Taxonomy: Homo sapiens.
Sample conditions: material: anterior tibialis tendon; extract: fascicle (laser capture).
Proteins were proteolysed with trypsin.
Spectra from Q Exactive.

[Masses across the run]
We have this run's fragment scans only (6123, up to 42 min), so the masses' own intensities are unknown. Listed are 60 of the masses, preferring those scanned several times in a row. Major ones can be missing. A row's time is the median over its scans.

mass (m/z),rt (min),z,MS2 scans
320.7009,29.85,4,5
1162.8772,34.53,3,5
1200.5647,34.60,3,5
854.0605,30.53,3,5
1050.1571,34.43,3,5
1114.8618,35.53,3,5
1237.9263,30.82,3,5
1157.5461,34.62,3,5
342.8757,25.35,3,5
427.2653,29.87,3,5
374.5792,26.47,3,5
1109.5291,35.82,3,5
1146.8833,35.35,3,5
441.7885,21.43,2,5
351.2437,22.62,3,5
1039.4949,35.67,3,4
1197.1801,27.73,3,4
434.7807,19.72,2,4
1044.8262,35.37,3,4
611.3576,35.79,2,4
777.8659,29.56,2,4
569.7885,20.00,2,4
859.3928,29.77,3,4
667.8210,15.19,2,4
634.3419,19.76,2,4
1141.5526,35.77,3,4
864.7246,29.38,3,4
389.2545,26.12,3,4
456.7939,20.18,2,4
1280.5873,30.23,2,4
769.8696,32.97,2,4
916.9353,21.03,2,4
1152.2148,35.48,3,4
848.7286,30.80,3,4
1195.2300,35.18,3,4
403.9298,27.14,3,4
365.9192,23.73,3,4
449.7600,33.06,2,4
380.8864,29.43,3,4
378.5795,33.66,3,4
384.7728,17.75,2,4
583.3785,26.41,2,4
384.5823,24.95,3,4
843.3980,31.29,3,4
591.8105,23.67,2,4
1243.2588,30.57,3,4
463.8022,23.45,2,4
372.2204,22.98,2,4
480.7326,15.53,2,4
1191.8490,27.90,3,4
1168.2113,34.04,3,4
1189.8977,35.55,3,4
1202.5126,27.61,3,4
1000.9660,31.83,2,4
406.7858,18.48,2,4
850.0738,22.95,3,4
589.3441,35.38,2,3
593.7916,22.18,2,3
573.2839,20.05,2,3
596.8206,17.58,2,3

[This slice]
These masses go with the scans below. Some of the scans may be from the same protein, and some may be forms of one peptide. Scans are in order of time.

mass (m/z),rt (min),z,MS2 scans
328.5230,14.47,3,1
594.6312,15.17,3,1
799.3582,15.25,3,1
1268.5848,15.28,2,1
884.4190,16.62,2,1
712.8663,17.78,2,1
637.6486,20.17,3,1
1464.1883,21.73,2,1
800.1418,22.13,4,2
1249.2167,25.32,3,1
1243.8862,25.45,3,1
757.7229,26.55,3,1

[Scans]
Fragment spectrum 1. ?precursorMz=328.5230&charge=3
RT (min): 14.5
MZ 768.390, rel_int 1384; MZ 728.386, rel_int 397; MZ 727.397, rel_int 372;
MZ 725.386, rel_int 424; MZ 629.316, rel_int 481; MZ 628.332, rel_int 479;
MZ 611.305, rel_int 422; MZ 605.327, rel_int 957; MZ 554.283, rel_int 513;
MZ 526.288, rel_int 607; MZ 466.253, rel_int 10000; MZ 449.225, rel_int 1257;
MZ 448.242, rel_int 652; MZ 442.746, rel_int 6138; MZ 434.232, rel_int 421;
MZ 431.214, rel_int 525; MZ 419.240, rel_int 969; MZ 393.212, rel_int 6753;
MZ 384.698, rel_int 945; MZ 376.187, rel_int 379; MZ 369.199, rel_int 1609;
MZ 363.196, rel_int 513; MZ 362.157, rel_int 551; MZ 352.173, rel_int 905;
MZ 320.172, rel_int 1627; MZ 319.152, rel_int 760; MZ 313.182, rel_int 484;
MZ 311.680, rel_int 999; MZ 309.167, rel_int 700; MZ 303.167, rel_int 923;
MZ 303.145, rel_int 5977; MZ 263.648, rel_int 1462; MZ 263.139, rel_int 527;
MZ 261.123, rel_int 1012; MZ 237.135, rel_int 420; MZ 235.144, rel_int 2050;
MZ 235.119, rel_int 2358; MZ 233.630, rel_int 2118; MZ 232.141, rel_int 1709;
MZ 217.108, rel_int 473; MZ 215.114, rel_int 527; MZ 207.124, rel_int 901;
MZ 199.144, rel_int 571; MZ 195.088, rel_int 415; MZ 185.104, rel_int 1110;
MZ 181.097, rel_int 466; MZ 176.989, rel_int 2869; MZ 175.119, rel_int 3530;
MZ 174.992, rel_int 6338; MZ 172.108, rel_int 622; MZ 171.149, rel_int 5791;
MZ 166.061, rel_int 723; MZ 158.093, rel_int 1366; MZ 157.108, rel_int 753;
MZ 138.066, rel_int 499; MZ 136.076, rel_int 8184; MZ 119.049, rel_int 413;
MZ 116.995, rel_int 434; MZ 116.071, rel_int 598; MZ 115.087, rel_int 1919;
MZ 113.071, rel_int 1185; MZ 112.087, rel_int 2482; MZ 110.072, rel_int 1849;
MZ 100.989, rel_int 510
Annotated peaks: 110.072 is immonium H; 112.087 is immonium R-17; 136.076 is immonium Y; 157.108 is y1-18; 158.093 is y1-17; 171.149 is a2; 175.119 is y1; 185.104 is y3^2; 195.088 is int HG; 199.144 is b2; 207.124 is int PH-28; 215.114 is y2-17; 232.141 is y2; 233.630 is y4^2; 235.119 is int PH; 235.144 is int VY-28; 263.139 is int VY; 303.167 is y5-17^2; 311.680 is y5^2; 320.172 is int YR; 352.173 is y3-17; 369.199 is y3; 384.698 is y6-17^2; 393.212 is y6^2; 419.240 is int VYR; 434.232 is y7-17^2; 442.746 is y7^2; 448.242 is y4-18; 449.225 is y4-17; 466.253 is y4; 554.283 is int YRPH; 605.327 is y5-17; 768.390 is y6-17
Candidates, best first:
- VVYRPHGR: 0.99

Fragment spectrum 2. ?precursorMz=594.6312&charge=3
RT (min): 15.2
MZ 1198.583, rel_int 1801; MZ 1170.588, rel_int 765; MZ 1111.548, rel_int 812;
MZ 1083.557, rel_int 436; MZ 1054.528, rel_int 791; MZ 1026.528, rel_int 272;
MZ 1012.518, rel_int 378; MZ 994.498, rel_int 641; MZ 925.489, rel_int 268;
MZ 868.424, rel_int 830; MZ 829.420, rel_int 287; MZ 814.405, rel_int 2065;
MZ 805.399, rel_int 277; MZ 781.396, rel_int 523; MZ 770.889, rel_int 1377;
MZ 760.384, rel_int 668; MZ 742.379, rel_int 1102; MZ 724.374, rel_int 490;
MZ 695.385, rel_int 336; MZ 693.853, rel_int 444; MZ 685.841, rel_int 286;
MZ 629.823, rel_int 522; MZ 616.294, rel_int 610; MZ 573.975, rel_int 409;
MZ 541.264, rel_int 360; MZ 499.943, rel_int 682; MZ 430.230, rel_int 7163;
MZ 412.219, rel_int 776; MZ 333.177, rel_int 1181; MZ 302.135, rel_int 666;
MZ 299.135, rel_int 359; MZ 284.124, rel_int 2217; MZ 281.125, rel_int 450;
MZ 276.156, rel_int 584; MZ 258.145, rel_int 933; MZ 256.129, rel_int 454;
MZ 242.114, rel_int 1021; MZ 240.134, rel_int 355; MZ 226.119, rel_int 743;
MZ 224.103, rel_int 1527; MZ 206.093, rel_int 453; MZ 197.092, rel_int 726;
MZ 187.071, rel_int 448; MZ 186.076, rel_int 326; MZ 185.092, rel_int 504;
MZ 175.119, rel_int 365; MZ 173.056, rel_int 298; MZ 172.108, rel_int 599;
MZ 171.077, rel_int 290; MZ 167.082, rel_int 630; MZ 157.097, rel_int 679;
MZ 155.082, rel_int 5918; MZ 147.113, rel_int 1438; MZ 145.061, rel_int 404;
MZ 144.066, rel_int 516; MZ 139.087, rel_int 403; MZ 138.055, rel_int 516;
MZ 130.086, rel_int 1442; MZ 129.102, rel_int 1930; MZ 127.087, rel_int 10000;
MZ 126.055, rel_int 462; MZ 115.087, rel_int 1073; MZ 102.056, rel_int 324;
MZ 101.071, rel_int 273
Annotated peaks: no assignments
Candidates, best first: no confident match

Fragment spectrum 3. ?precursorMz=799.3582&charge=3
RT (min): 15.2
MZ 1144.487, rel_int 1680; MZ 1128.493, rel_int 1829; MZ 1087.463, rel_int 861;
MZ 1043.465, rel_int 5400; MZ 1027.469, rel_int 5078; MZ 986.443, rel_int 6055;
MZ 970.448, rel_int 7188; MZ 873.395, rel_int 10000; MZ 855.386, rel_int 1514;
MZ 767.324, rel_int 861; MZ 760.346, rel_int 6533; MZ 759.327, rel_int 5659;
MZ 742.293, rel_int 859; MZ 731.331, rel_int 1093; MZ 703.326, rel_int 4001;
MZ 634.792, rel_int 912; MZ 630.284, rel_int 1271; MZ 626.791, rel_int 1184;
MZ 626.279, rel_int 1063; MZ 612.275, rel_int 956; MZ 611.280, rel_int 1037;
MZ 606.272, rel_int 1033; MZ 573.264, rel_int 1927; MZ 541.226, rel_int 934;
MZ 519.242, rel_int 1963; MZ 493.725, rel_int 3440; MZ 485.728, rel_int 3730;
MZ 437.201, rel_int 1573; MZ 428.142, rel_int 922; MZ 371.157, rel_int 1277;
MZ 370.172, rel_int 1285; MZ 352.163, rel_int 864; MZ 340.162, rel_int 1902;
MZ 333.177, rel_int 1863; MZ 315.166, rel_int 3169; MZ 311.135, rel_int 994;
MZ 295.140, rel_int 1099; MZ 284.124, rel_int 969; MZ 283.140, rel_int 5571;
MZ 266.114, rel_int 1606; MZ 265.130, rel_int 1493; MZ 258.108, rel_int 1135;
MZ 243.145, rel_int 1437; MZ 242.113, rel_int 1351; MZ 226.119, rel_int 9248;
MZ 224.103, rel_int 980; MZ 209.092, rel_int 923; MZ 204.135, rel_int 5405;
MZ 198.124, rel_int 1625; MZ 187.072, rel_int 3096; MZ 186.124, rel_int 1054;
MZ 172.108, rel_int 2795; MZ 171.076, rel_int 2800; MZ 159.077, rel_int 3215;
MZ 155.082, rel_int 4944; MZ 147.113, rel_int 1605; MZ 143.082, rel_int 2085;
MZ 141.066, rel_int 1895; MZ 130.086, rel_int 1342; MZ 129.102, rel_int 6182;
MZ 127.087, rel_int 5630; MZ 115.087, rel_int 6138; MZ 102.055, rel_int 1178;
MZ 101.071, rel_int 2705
Annotated peaks: 101.071 is immonium Q; 102.055 is immonium E; 127.087 is int GP-28; 129.102 is y1-18; 130.086 is y1-17; 143.082 is int P(ox)G-28; 147.113 is y1; 155.082 is int GP; 159.077 is a2; 171.076 is int P(ox)G; 186.124 is y2-18; 187.072 is b2; 198.124 is int PQ-28; 204.135 is y2; 224.103 is int GPS-18; 226.119 is int PQ; 242.113 is int GPS; 243.145 is int NK; 258.108 is int P(ox)GS; 283.140 is int GPQ; 315.166 is y3-18; 333.177 is y3; 340.162 is int GPQG; 352.163 is y7^2; 371.157 is int PSGE; 428.142 is b5-17; 437.201 is y9^2; 485.728 is y10^2; 519.242 is y5; 541.226 is int P(ox)GPSGE; 573.264 is b6; 606.272 is y6; 612.275 is b7-18; 626.791 is y13^2; 630.284 is b7; 703.326 is y7; 731.331 is a8; 742.293 is b8-17; 759.327 is b8; 760.346 is y8; 855.386 is y9-18; 873.395 is y9; 970.448 is y10; 1027.469 is y11; 1087.463 is b12; 1144.487 is b13
Candidates, best first:
- GESGNKGEP(ox)GSAGPQGPP(ox)GPSGEEGK: 0.70

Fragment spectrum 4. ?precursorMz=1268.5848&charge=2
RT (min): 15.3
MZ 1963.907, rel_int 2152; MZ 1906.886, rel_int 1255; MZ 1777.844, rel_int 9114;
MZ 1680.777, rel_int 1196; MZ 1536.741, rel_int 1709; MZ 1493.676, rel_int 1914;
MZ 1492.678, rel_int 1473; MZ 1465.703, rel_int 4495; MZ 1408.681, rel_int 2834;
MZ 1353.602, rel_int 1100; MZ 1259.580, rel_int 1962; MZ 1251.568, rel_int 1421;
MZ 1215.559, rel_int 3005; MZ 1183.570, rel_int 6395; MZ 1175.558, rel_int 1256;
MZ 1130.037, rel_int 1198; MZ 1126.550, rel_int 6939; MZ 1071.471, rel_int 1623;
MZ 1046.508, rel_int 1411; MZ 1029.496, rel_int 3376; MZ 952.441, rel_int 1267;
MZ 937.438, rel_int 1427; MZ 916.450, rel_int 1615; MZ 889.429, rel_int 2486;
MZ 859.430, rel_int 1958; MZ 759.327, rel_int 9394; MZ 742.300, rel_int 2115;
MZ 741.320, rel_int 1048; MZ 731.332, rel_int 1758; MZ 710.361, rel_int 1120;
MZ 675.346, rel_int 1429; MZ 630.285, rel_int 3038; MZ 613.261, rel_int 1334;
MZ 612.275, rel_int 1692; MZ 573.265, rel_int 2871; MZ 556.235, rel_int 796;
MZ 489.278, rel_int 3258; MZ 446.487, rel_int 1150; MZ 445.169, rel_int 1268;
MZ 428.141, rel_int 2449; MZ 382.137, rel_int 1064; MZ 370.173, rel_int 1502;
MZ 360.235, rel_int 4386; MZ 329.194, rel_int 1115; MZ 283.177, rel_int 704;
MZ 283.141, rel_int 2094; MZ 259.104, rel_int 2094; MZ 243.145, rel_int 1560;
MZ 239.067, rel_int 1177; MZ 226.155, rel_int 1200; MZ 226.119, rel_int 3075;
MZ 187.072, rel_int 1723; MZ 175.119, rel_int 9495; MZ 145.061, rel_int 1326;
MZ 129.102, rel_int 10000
Annotated peaks: 145.061 is int SG; 175.119 is y1; 187.072 is b2; 226.119 is int PQ; 243.145 is int NK; 259.104 is int SGN; 283.141 is int GPQ; 360.235 is y3; 370.173 is int PGSAG; 428.141 is b5-17; 445.169 is b5; 489.278 is y4; 556.235 is b6-17; 573.265 is b6; 612.275 is b7-18; 613.261 is b7-17; 630.285 is b7; 675.346 is y6; 731.332 is a8; 741.320 is b8-18; 742.300 is b8-17; 759.327 is b8; 859.430 is y8; 889.429 is y19^2; 916.450 is y9; 1029.496 is y10; 1046.508 is y22^2; 1071.471 is b12; 1126.550 is y11; 1175.558 is y25^2; 1183.570 is y12; 1259.580 is precursor-18^2; 1353.602 is b15; 1408.681 is y14; 1465.703 is y15; 1536.741 is y16; 1777.844 is y19; 1906.886 is y20; 1963.907 is y21
Candidates, best first:
- GESGNKGEPGSAGPQGPP(ox)GPSGEEGKR: 0.90

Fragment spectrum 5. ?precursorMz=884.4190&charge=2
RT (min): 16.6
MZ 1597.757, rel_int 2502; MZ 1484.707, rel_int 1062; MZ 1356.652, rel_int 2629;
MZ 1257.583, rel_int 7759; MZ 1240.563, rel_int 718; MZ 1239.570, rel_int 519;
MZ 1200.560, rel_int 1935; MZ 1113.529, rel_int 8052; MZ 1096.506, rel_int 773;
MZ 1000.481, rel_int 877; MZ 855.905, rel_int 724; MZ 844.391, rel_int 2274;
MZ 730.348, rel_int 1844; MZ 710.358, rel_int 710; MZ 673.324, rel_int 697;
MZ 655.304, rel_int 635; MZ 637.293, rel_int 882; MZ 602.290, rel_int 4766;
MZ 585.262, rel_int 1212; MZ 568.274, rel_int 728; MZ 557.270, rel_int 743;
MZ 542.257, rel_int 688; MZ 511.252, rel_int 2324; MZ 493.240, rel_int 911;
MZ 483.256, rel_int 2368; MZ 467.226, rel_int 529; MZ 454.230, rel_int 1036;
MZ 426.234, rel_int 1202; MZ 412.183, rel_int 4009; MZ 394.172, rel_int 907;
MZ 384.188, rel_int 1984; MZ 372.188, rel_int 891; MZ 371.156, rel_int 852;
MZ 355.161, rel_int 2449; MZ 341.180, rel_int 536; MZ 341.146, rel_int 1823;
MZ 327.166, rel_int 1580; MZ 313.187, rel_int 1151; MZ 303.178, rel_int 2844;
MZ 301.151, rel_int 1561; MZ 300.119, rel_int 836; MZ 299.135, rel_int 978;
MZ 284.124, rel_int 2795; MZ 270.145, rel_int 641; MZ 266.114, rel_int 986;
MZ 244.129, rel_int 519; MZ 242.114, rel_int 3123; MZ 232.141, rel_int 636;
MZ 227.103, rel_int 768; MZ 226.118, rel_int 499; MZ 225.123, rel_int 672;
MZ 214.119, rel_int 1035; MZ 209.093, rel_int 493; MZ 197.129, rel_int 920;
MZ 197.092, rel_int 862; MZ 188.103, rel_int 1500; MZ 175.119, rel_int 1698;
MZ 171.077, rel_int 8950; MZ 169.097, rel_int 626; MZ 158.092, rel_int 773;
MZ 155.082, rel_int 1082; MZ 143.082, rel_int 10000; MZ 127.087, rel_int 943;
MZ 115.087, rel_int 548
Annotated peaks: 143.082 is a2; 158.092 is y1-17; 171.077 is b2; 175.119 is y1; 214.119 is int VN; 226.118 is int VGS-18; 227.103 is int P(ox)P(ox); 232.141 is y2; 242.114 is int P(ox)GA; 244.129 is int VGS; 266.114 is b3-18; 270.145 is int P(ox)GV; 284.124 is b3; 299.135 is int GAP(ox)G; 300.119 is int P(ox)GE; 303.178 is y3; 341.146 is b4; 341.180 is int P(ox)GAV; 355.161 is int P(ox)P(ox)GA; 371.156 is int AP(ox)GE; 384.188 is a5; 394.172 is b5-18; 412.183 is b5; 454.230 is int P(ox)P(ox)GAV; 483.256 is a6; 493.240 is b6-18; 511.252 is b6; 557.270 is y12^2; 568.274 is b7; 585.262 is y6-17; 602.290 is y6; 637.293 is b8-18; 655.304 is b8; 673.324 is y7; 730.348 is y8; 844.391 is y9; 855.905 is y19^2; 1000.481 is y11; 1096.506 is y12-17; 1113.529 is y12; 1200.560 is y13; 1239.570 is y14-18; 1240.563 is y14-17; 1257.583 is y14; 1356.652 is y15; 1484.707 is y17; 1597.757 is y18
Candidates, best first:
- GP(ox)P(ox)GAVGSP(ox)GVNGAP(ox)GEAGR: 0.75

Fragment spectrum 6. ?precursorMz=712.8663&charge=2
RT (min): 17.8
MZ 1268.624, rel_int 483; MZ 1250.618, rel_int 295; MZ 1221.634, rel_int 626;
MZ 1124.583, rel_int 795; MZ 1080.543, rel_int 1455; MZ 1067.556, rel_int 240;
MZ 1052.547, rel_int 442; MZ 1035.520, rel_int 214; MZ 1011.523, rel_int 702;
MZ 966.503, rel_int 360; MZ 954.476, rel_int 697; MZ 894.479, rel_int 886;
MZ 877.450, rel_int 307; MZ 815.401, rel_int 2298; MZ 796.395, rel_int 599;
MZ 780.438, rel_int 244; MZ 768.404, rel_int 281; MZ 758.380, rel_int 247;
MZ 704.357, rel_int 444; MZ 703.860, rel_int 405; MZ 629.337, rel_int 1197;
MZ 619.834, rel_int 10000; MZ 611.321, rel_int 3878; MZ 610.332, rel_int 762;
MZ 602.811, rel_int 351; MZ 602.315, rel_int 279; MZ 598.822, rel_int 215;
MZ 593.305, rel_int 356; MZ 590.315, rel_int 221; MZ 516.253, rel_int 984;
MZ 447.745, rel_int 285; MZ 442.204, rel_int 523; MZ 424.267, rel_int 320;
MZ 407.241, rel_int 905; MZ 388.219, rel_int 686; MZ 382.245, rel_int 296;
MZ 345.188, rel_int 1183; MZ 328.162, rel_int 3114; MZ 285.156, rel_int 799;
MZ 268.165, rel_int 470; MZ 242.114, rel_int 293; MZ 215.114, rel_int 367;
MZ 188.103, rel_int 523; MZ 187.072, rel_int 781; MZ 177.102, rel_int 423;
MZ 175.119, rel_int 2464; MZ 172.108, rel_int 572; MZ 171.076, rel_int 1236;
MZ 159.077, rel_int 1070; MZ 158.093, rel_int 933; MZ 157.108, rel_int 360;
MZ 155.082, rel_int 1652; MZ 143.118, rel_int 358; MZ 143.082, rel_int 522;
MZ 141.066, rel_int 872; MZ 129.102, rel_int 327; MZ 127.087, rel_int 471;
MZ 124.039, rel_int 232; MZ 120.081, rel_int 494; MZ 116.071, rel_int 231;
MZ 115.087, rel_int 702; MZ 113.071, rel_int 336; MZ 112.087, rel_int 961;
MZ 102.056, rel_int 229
Annotated peaks: 102.056 is immonium E; 112.087 is immonium R-17; 127.087 is int PG-28; 143.082 is int P(ox)G-28; 155.082 is int PG; 157.108 is y1-18; 158.093 is y1-17; 159.077 is a2; 171.076 is int P(ox)G; 175.119 is y1; 187.072 is b2; 215.114 is y2-17; 268.165 is int PGL; 285.156 is int IGN; 328.162 is y3-17; 345.188 is y3; 424.267 is int PGLR; 442.204 is y4-17; 516.253 is y5; 593.305 is b6-17; 610.332 is b6; 611.321 is y12-17^2; 619.834 is y12^2; 629.337 is y6; 703.860 is precursor-18^2; 704.357 is precursor-17^2; 758.380 is y7; 768.404 is a8; 796.395 is b8; 815.401 is y8; 954.476 is y9-17; 966.503 is b10; 1052.547 is a11; 1067.556 is y10-17; 1080.543 is b11; 1124.583 is y11-17; 1221.634 is y12-17; 1250.618 is b13
Candidates, best first:
- GEPGLRGEIGNP(ox)GR: 0.75

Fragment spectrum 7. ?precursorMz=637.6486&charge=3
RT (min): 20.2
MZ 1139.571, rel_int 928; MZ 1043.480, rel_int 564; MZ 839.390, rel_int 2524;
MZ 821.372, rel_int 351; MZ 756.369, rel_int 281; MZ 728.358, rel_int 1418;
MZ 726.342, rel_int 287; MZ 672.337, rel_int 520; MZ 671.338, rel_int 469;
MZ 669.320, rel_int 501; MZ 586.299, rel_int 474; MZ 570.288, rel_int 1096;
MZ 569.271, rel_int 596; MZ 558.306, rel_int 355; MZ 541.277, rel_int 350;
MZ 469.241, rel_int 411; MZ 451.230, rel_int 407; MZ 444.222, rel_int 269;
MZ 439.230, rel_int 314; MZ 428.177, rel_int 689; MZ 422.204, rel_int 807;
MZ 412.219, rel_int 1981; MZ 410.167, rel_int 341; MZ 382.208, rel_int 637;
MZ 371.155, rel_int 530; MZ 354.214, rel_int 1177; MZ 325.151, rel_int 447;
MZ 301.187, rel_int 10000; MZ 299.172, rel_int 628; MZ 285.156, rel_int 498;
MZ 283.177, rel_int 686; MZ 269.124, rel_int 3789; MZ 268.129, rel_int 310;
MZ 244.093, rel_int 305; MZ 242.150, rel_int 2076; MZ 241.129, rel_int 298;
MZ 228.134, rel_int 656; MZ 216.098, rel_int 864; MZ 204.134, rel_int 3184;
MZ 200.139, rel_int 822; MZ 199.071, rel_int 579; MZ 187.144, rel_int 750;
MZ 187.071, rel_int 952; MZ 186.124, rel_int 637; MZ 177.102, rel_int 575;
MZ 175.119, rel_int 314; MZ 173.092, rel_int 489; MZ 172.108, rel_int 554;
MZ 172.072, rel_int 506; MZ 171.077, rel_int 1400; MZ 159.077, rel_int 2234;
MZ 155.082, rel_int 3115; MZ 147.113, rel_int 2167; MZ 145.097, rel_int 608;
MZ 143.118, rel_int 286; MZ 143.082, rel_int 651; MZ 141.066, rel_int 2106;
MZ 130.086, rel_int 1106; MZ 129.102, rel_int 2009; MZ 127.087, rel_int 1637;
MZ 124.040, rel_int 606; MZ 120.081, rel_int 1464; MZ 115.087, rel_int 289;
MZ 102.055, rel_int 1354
Annotated peaks: 102.055 is immonium E; 120.081 is immonium F; 129.102 is y1-18; 130.086 is y1-17; 147.113 is y1; 159.077 is a2; 186.124 is y2-18; 187.071 is b2; 204.134 is y2; 269.124 is int PGN; 283.177 is y3-18; 285.156 is int GNI; 299.172 is int GP(ox)K; 301.187 is y3; 371.155 is int PTGD; 382.208 is int PGNI; 412.219 is int P(ox)GP(ox)K; 439.230 is int PGNIG; 469.241 is int P(ox)GP(ox)KG; 570.288 is y12^2; 586.299 is int PGNIGF; 671.338 is y7; 672.337 is y14^2; 728.358 is y8; 1139.571 is y12
Candidates, best first:
- GEPGNIGFP(ox)GP(ox)KGPTGDPGK: 0.40

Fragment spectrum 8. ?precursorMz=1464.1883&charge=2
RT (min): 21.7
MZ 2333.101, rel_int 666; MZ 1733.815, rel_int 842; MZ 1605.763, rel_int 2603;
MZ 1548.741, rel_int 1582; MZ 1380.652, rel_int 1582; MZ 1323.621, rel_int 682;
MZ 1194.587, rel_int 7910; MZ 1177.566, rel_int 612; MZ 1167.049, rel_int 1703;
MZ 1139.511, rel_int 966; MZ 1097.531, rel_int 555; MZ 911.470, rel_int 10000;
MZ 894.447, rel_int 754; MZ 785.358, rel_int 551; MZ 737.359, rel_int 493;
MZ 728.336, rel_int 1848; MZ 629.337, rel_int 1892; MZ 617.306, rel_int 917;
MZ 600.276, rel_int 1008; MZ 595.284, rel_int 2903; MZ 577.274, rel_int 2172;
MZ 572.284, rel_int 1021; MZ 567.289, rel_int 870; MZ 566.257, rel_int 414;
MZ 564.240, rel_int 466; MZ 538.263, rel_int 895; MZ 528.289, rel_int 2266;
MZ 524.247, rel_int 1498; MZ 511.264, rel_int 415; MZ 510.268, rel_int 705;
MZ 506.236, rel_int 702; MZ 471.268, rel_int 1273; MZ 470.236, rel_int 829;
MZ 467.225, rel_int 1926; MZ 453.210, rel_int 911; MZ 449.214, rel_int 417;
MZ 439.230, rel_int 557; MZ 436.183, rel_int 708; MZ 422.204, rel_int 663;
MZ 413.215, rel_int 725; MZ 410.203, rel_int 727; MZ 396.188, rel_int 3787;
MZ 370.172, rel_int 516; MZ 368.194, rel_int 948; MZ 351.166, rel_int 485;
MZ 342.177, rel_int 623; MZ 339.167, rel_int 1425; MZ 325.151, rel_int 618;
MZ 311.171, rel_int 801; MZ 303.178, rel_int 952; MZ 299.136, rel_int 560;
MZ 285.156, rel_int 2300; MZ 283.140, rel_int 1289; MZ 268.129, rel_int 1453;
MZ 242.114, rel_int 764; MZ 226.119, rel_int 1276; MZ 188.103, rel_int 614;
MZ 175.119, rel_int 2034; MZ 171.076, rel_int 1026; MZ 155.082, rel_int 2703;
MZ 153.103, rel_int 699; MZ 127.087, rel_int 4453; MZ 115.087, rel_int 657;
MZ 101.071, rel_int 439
Annotated peaks: 101.071 is immonium Q; 127.087 is a2; 155.082 is b2; 171.076 is int P(ox)G; 175.119 is y1; 226.119 is int PQ; 242.114 is int P(ox)GA; 268.129 is b3; 283.140 is int GPQ; 299.136 is int GAP(ox)G; 303.178 is y3; 325.151 is b4; 339.167 is int PP(ox)GA; 368.194 is a5; 370.172 is int P(ox)GAAG; 396.188 is b5; 410.203 is int PP(ox)GAA; 439.230 is a6; 449.214 is b6-18; 453.210 is int P(ox)GPQG; 467.225 is b6; 471.268 is y5; 506.236 is b7-18; 511.264 is y6-17; 524.247 is b7; 528.289 is y6; 538.263 is int PGQTGP; 566.257 is int PGEPGQ; 567.289 is a8; 577.274 is b8-18; 595.284 is b8; 600.276 is int P(ox)GPQGF; 629.337 is y7; 894.447 is y10-17; 911.470 is y10; 1097.531 is y12; 1167.049 is y25^2; 1177.566 is y13-17; 1194.587 is y13; 1323.621 is y14; 1380.652 is y15; 1548.741 is y17; 1605.763 is y18; 2333.101 is y25
Candidates, best first:
- GPP(ox)GAAGAP(ox)GPQGFQGPAGEPGEPGQTGPAGAR: 0.65

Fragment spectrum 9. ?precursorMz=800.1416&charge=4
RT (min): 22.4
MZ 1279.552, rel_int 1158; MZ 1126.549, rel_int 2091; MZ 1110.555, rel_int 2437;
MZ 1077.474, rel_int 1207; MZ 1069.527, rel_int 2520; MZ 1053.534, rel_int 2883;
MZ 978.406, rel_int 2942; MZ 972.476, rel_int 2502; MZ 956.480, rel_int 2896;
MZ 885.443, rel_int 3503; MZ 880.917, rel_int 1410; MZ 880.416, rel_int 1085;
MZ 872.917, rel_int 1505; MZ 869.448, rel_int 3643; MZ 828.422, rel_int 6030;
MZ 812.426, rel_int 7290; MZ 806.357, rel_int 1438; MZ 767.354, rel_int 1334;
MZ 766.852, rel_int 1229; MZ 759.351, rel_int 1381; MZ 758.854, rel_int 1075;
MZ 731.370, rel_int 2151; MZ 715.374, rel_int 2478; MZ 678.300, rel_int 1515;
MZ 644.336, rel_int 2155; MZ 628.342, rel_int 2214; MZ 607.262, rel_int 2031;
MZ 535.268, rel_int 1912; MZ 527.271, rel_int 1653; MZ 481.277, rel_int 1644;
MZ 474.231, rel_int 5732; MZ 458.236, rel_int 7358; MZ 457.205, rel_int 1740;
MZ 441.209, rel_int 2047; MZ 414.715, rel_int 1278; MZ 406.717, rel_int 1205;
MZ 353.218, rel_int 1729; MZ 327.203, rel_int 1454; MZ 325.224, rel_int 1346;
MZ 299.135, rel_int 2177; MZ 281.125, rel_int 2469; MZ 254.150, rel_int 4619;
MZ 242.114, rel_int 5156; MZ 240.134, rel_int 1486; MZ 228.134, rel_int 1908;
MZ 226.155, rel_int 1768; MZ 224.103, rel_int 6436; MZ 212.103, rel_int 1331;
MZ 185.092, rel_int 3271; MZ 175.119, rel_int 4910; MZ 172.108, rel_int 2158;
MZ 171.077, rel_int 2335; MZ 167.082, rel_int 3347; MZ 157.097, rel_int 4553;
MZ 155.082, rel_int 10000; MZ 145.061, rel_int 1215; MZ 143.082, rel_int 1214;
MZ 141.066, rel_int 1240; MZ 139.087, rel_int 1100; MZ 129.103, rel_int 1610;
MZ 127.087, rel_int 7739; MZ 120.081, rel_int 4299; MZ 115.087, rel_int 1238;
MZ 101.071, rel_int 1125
Annotated peaks: no assignments
Candidates, best first: no peptide assigned

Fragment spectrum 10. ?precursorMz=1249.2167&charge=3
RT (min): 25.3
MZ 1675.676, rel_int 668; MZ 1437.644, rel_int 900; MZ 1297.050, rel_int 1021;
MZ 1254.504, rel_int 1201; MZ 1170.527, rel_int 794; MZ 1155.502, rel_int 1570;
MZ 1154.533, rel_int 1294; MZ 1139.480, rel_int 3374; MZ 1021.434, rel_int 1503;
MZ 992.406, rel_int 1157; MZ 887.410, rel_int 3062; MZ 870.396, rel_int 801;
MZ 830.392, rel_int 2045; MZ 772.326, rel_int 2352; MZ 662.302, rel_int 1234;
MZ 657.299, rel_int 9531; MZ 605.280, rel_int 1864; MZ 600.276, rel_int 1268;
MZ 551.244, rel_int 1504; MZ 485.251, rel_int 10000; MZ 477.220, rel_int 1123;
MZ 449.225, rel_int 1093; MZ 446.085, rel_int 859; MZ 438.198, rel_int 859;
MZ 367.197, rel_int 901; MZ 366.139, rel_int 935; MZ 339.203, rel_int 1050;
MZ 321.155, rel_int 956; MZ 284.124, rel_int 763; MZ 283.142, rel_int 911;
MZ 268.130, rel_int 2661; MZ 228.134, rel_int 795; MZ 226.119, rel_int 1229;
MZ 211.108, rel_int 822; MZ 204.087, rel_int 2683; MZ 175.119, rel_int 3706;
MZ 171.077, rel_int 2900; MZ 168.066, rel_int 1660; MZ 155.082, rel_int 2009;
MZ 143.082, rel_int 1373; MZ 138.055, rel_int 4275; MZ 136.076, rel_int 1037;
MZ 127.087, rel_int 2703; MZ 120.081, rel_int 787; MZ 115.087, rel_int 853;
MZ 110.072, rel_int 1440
Annotated peaks: 110.072 is immonium H; 120.081 is immonium F; 127.087 is a2; 136.076 is immonium Y; 143.082 is int P(ox)G-28; 155.082 is b2; 171.077 is int P(ox)G; 175.119 is y1; 211.108 is int PP(ox); 226.119 is int PQ; 268.130 is int GPP(ox); 283.142 is b3; 284.124 is int P(ox)GP(ox); 321.155 is y2-17; 367.197 is int P(ox)PGV; 438.198 is int P(ox)GP(ox)PG; 449.225 is a5; 477.220 is b5; 485.251 is y3; 551.244 is int PP(ox)GP(ox)P(ox)G; 600.276 is y4; 605.280 is b6; 657.299 is y5; 662.302 is b7; 772.326 is y6; 830.392 is b9; 887.410 is b10; 992.406 is y8; 1021.434 is y19^2; 1139.480 is y9; 1154.533 is b13; 1254.504 is y10; 1437.644 is b16; 1675.676 is y15
Candidates, best first:
- GPQGHQGPAGPP(ox)GP(ox)P(ox)GP(ox)PGP(ox)PGVSGGGYDFGYDGDFYR: 0.15
- GPQGHQGPAGP(ox)PGP(ox)P(ox)GPP(ox)GP(ox)PGVSGGGYDFGYDGDFYR: 0.15
- GPQGHQGPAGP(ox)PGP(ox)P(ox)GP(ox)PGPP(ox)GVSGGGYDFGYDGDFYR: 0.15
- GPQGHQGPAGP(ox)P(ox)GPP(ox)GP(ox)PGP(ox)PGVSGGGYDFGYDGDFYR: 0.10

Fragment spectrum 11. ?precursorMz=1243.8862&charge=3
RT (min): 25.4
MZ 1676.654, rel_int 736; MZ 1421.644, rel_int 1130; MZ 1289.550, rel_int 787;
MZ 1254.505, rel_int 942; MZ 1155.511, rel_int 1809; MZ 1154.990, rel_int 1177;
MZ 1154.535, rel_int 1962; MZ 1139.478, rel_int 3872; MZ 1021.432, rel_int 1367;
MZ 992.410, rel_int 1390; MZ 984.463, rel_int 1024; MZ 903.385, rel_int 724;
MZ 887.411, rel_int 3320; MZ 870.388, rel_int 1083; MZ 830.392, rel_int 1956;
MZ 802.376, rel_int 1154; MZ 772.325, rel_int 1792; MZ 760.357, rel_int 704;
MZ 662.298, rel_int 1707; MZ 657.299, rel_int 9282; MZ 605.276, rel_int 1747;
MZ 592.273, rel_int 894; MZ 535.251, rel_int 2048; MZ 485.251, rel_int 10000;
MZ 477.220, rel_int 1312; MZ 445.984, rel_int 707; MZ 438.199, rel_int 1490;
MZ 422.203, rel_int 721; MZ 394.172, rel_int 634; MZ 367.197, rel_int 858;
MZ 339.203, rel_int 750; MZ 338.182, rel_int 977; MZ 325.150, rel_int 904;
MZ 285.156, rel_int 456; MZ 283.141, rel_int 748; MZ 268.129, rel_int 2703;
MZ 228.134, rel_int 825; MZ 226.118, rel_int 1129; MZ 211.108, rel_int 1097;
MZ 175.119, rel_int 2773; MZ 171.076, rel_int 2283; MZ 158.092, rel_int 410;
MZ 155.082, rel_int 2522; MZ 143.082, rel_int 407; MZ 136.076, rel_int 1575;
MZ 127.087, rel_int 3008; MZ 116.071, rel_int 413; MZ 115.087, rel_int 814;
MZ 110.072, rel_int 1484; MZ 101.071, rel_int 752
Annotated peaks: 101.071 is immonium Q; 110.072 is immonium H; 127.087 is a2; 136.076 is immonium Y; 143.082 is int P(ox)G-28; 155.082 is b2; 158.092 is y1-17; 171.076 is int P(ox)G; 175.119 is y1; 211.108 is int PP(ox); 226.118 is int PQ; 268.129 is int GPP(ox); 283.141 is b3; 325.150 is int GPP(ox)G; 338.182 is y2; 367.197 is int PP(ox)GV; 422.203 is int PGP(ox)PG; 438.199 is int P(ox)GP(ox)PG; 477.220 is b5; 485.251 is y3; 535.251 is int PP(ox)GP(ox)PG; 605.276 is b6; 657.299 is y5; 662.298 is b7; 772.325 is y6; 830.392 is b9; 870.388 is b10-17; 887.411 is b10; 984.463 is b11; 992.410 is y8; 1021.432 is y19^2; 1139.478 is y9; 1154.535 is b13; 1154.990 is y22^2; 1254.505 is y10; 1421.644 is b16
Candidates, best first:
- GPQGHQGPAGPP(ox)GP(ox)PGP(ox)PGPP(ox)GVSGGGYDFGYDGDFYR: 0.20
- GPQGHQGPAGPP(ox)GPP(ox)GP(ox)PGP(ox)PGVSGGGYDFGYDGDFYR: 0.20
- GPQGHQGPAGPP(ox)GP(ox)PGPP(ox)GP(ox)PGVSGGGYDFGYDGDFYR: 0.20

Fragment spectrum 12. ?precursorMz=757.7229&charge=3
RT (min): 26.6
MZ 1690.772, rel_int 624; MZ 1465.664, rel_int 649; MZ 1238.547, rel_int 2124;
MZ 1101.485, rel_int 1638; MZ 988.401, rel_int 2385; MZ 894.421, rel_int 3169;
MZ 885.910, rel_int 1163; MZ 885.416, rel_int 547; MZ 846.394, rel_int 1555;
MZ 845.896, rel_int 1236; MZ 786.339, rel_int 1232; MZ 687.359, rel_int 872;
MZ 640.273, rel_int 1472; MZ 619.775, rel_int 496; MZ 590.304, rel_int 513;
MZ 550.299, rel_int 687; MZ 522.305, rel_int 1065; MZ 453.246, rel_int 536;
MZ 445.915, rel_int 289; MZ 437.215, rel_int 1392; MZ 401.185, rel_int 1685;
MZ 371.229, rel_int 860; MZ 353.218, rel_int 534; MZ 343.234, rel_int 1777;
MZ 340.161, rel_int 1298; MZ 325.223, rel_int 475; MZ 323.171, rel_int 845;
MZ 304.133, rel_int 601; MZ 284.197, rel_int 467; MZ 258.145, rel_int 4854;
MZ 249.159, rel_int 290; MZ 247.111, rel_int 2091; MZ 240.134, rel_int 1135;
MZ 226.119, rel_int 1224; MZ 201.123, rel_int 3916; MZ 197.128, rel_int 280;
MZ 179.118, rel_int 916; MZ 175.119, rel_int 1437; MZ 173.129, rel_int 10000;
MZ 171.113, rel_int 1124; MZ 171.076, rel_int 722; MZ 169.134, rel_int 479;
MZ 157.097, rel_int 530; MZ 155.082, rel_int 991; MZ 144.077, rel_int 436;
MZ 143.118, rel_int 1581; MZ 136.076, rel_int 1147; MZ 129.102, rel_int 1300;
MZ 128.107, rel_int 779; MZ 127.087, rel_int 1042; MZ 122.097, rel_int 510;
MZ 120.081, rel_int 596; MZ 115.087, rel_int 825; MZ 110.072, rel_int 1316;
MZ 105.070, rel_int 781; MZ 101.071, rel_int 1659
Annotated peaks: 101.071 is immonium Q; 110.072 is immonium H; 129.102 is int VG-28; 136.076 is immonium Y; 143.118 is int GL-28; 157.097 is int VG; 171.113 is int GL; 173.129 is a2; 175.119 is y1; 201.123 is b2; 226.119 is int PQ; 240.134 is b3-18; 258.145 is b3; 284.197 is int GLL; 323.171 is int PPQ; 340.161 is int PQN; 343.234 is a4; 353.218 is b4-18; 371.229 is b4; 437.215 is int PPQN; 453.246 is int PQNI; 550.299 is int PPQNI; 590.304 is int PQNIH; 619.775 is y9^2; 640.273 is y4-17; 687.359 is int PPQNIH; 786.339 is y5; 845.896 is y13^2; 846.394 is y13^2 iso1; 885.416 is y14-18^2; 885.910 is y14-17^2; 894.421 is y14^2; 988.401 is y7; 1101.485 is y8; 1238.547 is y9; 1465.664 is y11; 1690.772 is y13
Candidates, best first:
- TVGLLPPQNIHISDEW(diox)YTR: 0.85

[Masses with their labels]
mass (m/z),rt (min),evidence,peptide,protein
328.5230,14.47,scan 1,VVYRPHGR,COL12A1
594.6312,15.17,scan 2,no label,-
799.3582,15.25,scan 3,GESGNKGEP(ox)GSAGPQGPP(ox)GPSGEEGK (uncertain),"COL1A2, if the peptide is right"
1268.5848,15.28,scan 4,GESGNKGEPGSAGPQGPP(ox)GPSGEEGKR,COL1A2
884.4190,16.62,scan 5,GP(ox)P(ox)GAVGSP(ox)GVNGAP(ox)GEAGR (uncertain),"COL1A2, if the peptide is right"
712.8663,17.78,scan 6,GEPGLRGEIGNP(ox)GR (uncertain),"COL1A2, if the peptide is right"
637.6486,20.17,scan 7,GEPGNIGFP(ox)GP(ox)KGPTGDPGK (only a guess),"COL1A2, if the peptide is right"
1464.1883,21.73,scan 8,GPP(ox)GAAGAP(ox)GPQGFQGPAGEPGEPGQTGPAGAR (uncertain),"COL1A2, if the peptide is right"
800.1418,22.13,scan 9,no label,-
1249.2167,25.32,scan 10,GPQGHQGPAGPP(ox)GP(ox)P(ox)GP(ox)PGP(ox)PGVSGGGYDFGYDGDFYR (only a guess),"COL1A2, if the peptide is right"
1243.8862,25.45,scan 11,GPQGHQGPAGPP(ox)GP(ox)PGP(ox)PGPP(ox)GVSGGGYDFGYDGDFYR (only a guess),"COL1A2, if the peptide is right"
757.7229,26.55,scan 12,TVGLLPPQNIHISDEW(diox)YTR,COL12A1

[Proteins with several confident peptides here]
- Scans 1 and 12: 2 peptides of Collagen alpha-1(XII) chain (COL12A1, Q99715). These scans cover residues 1028-1035 and 2113-2131 of its 3063 residues.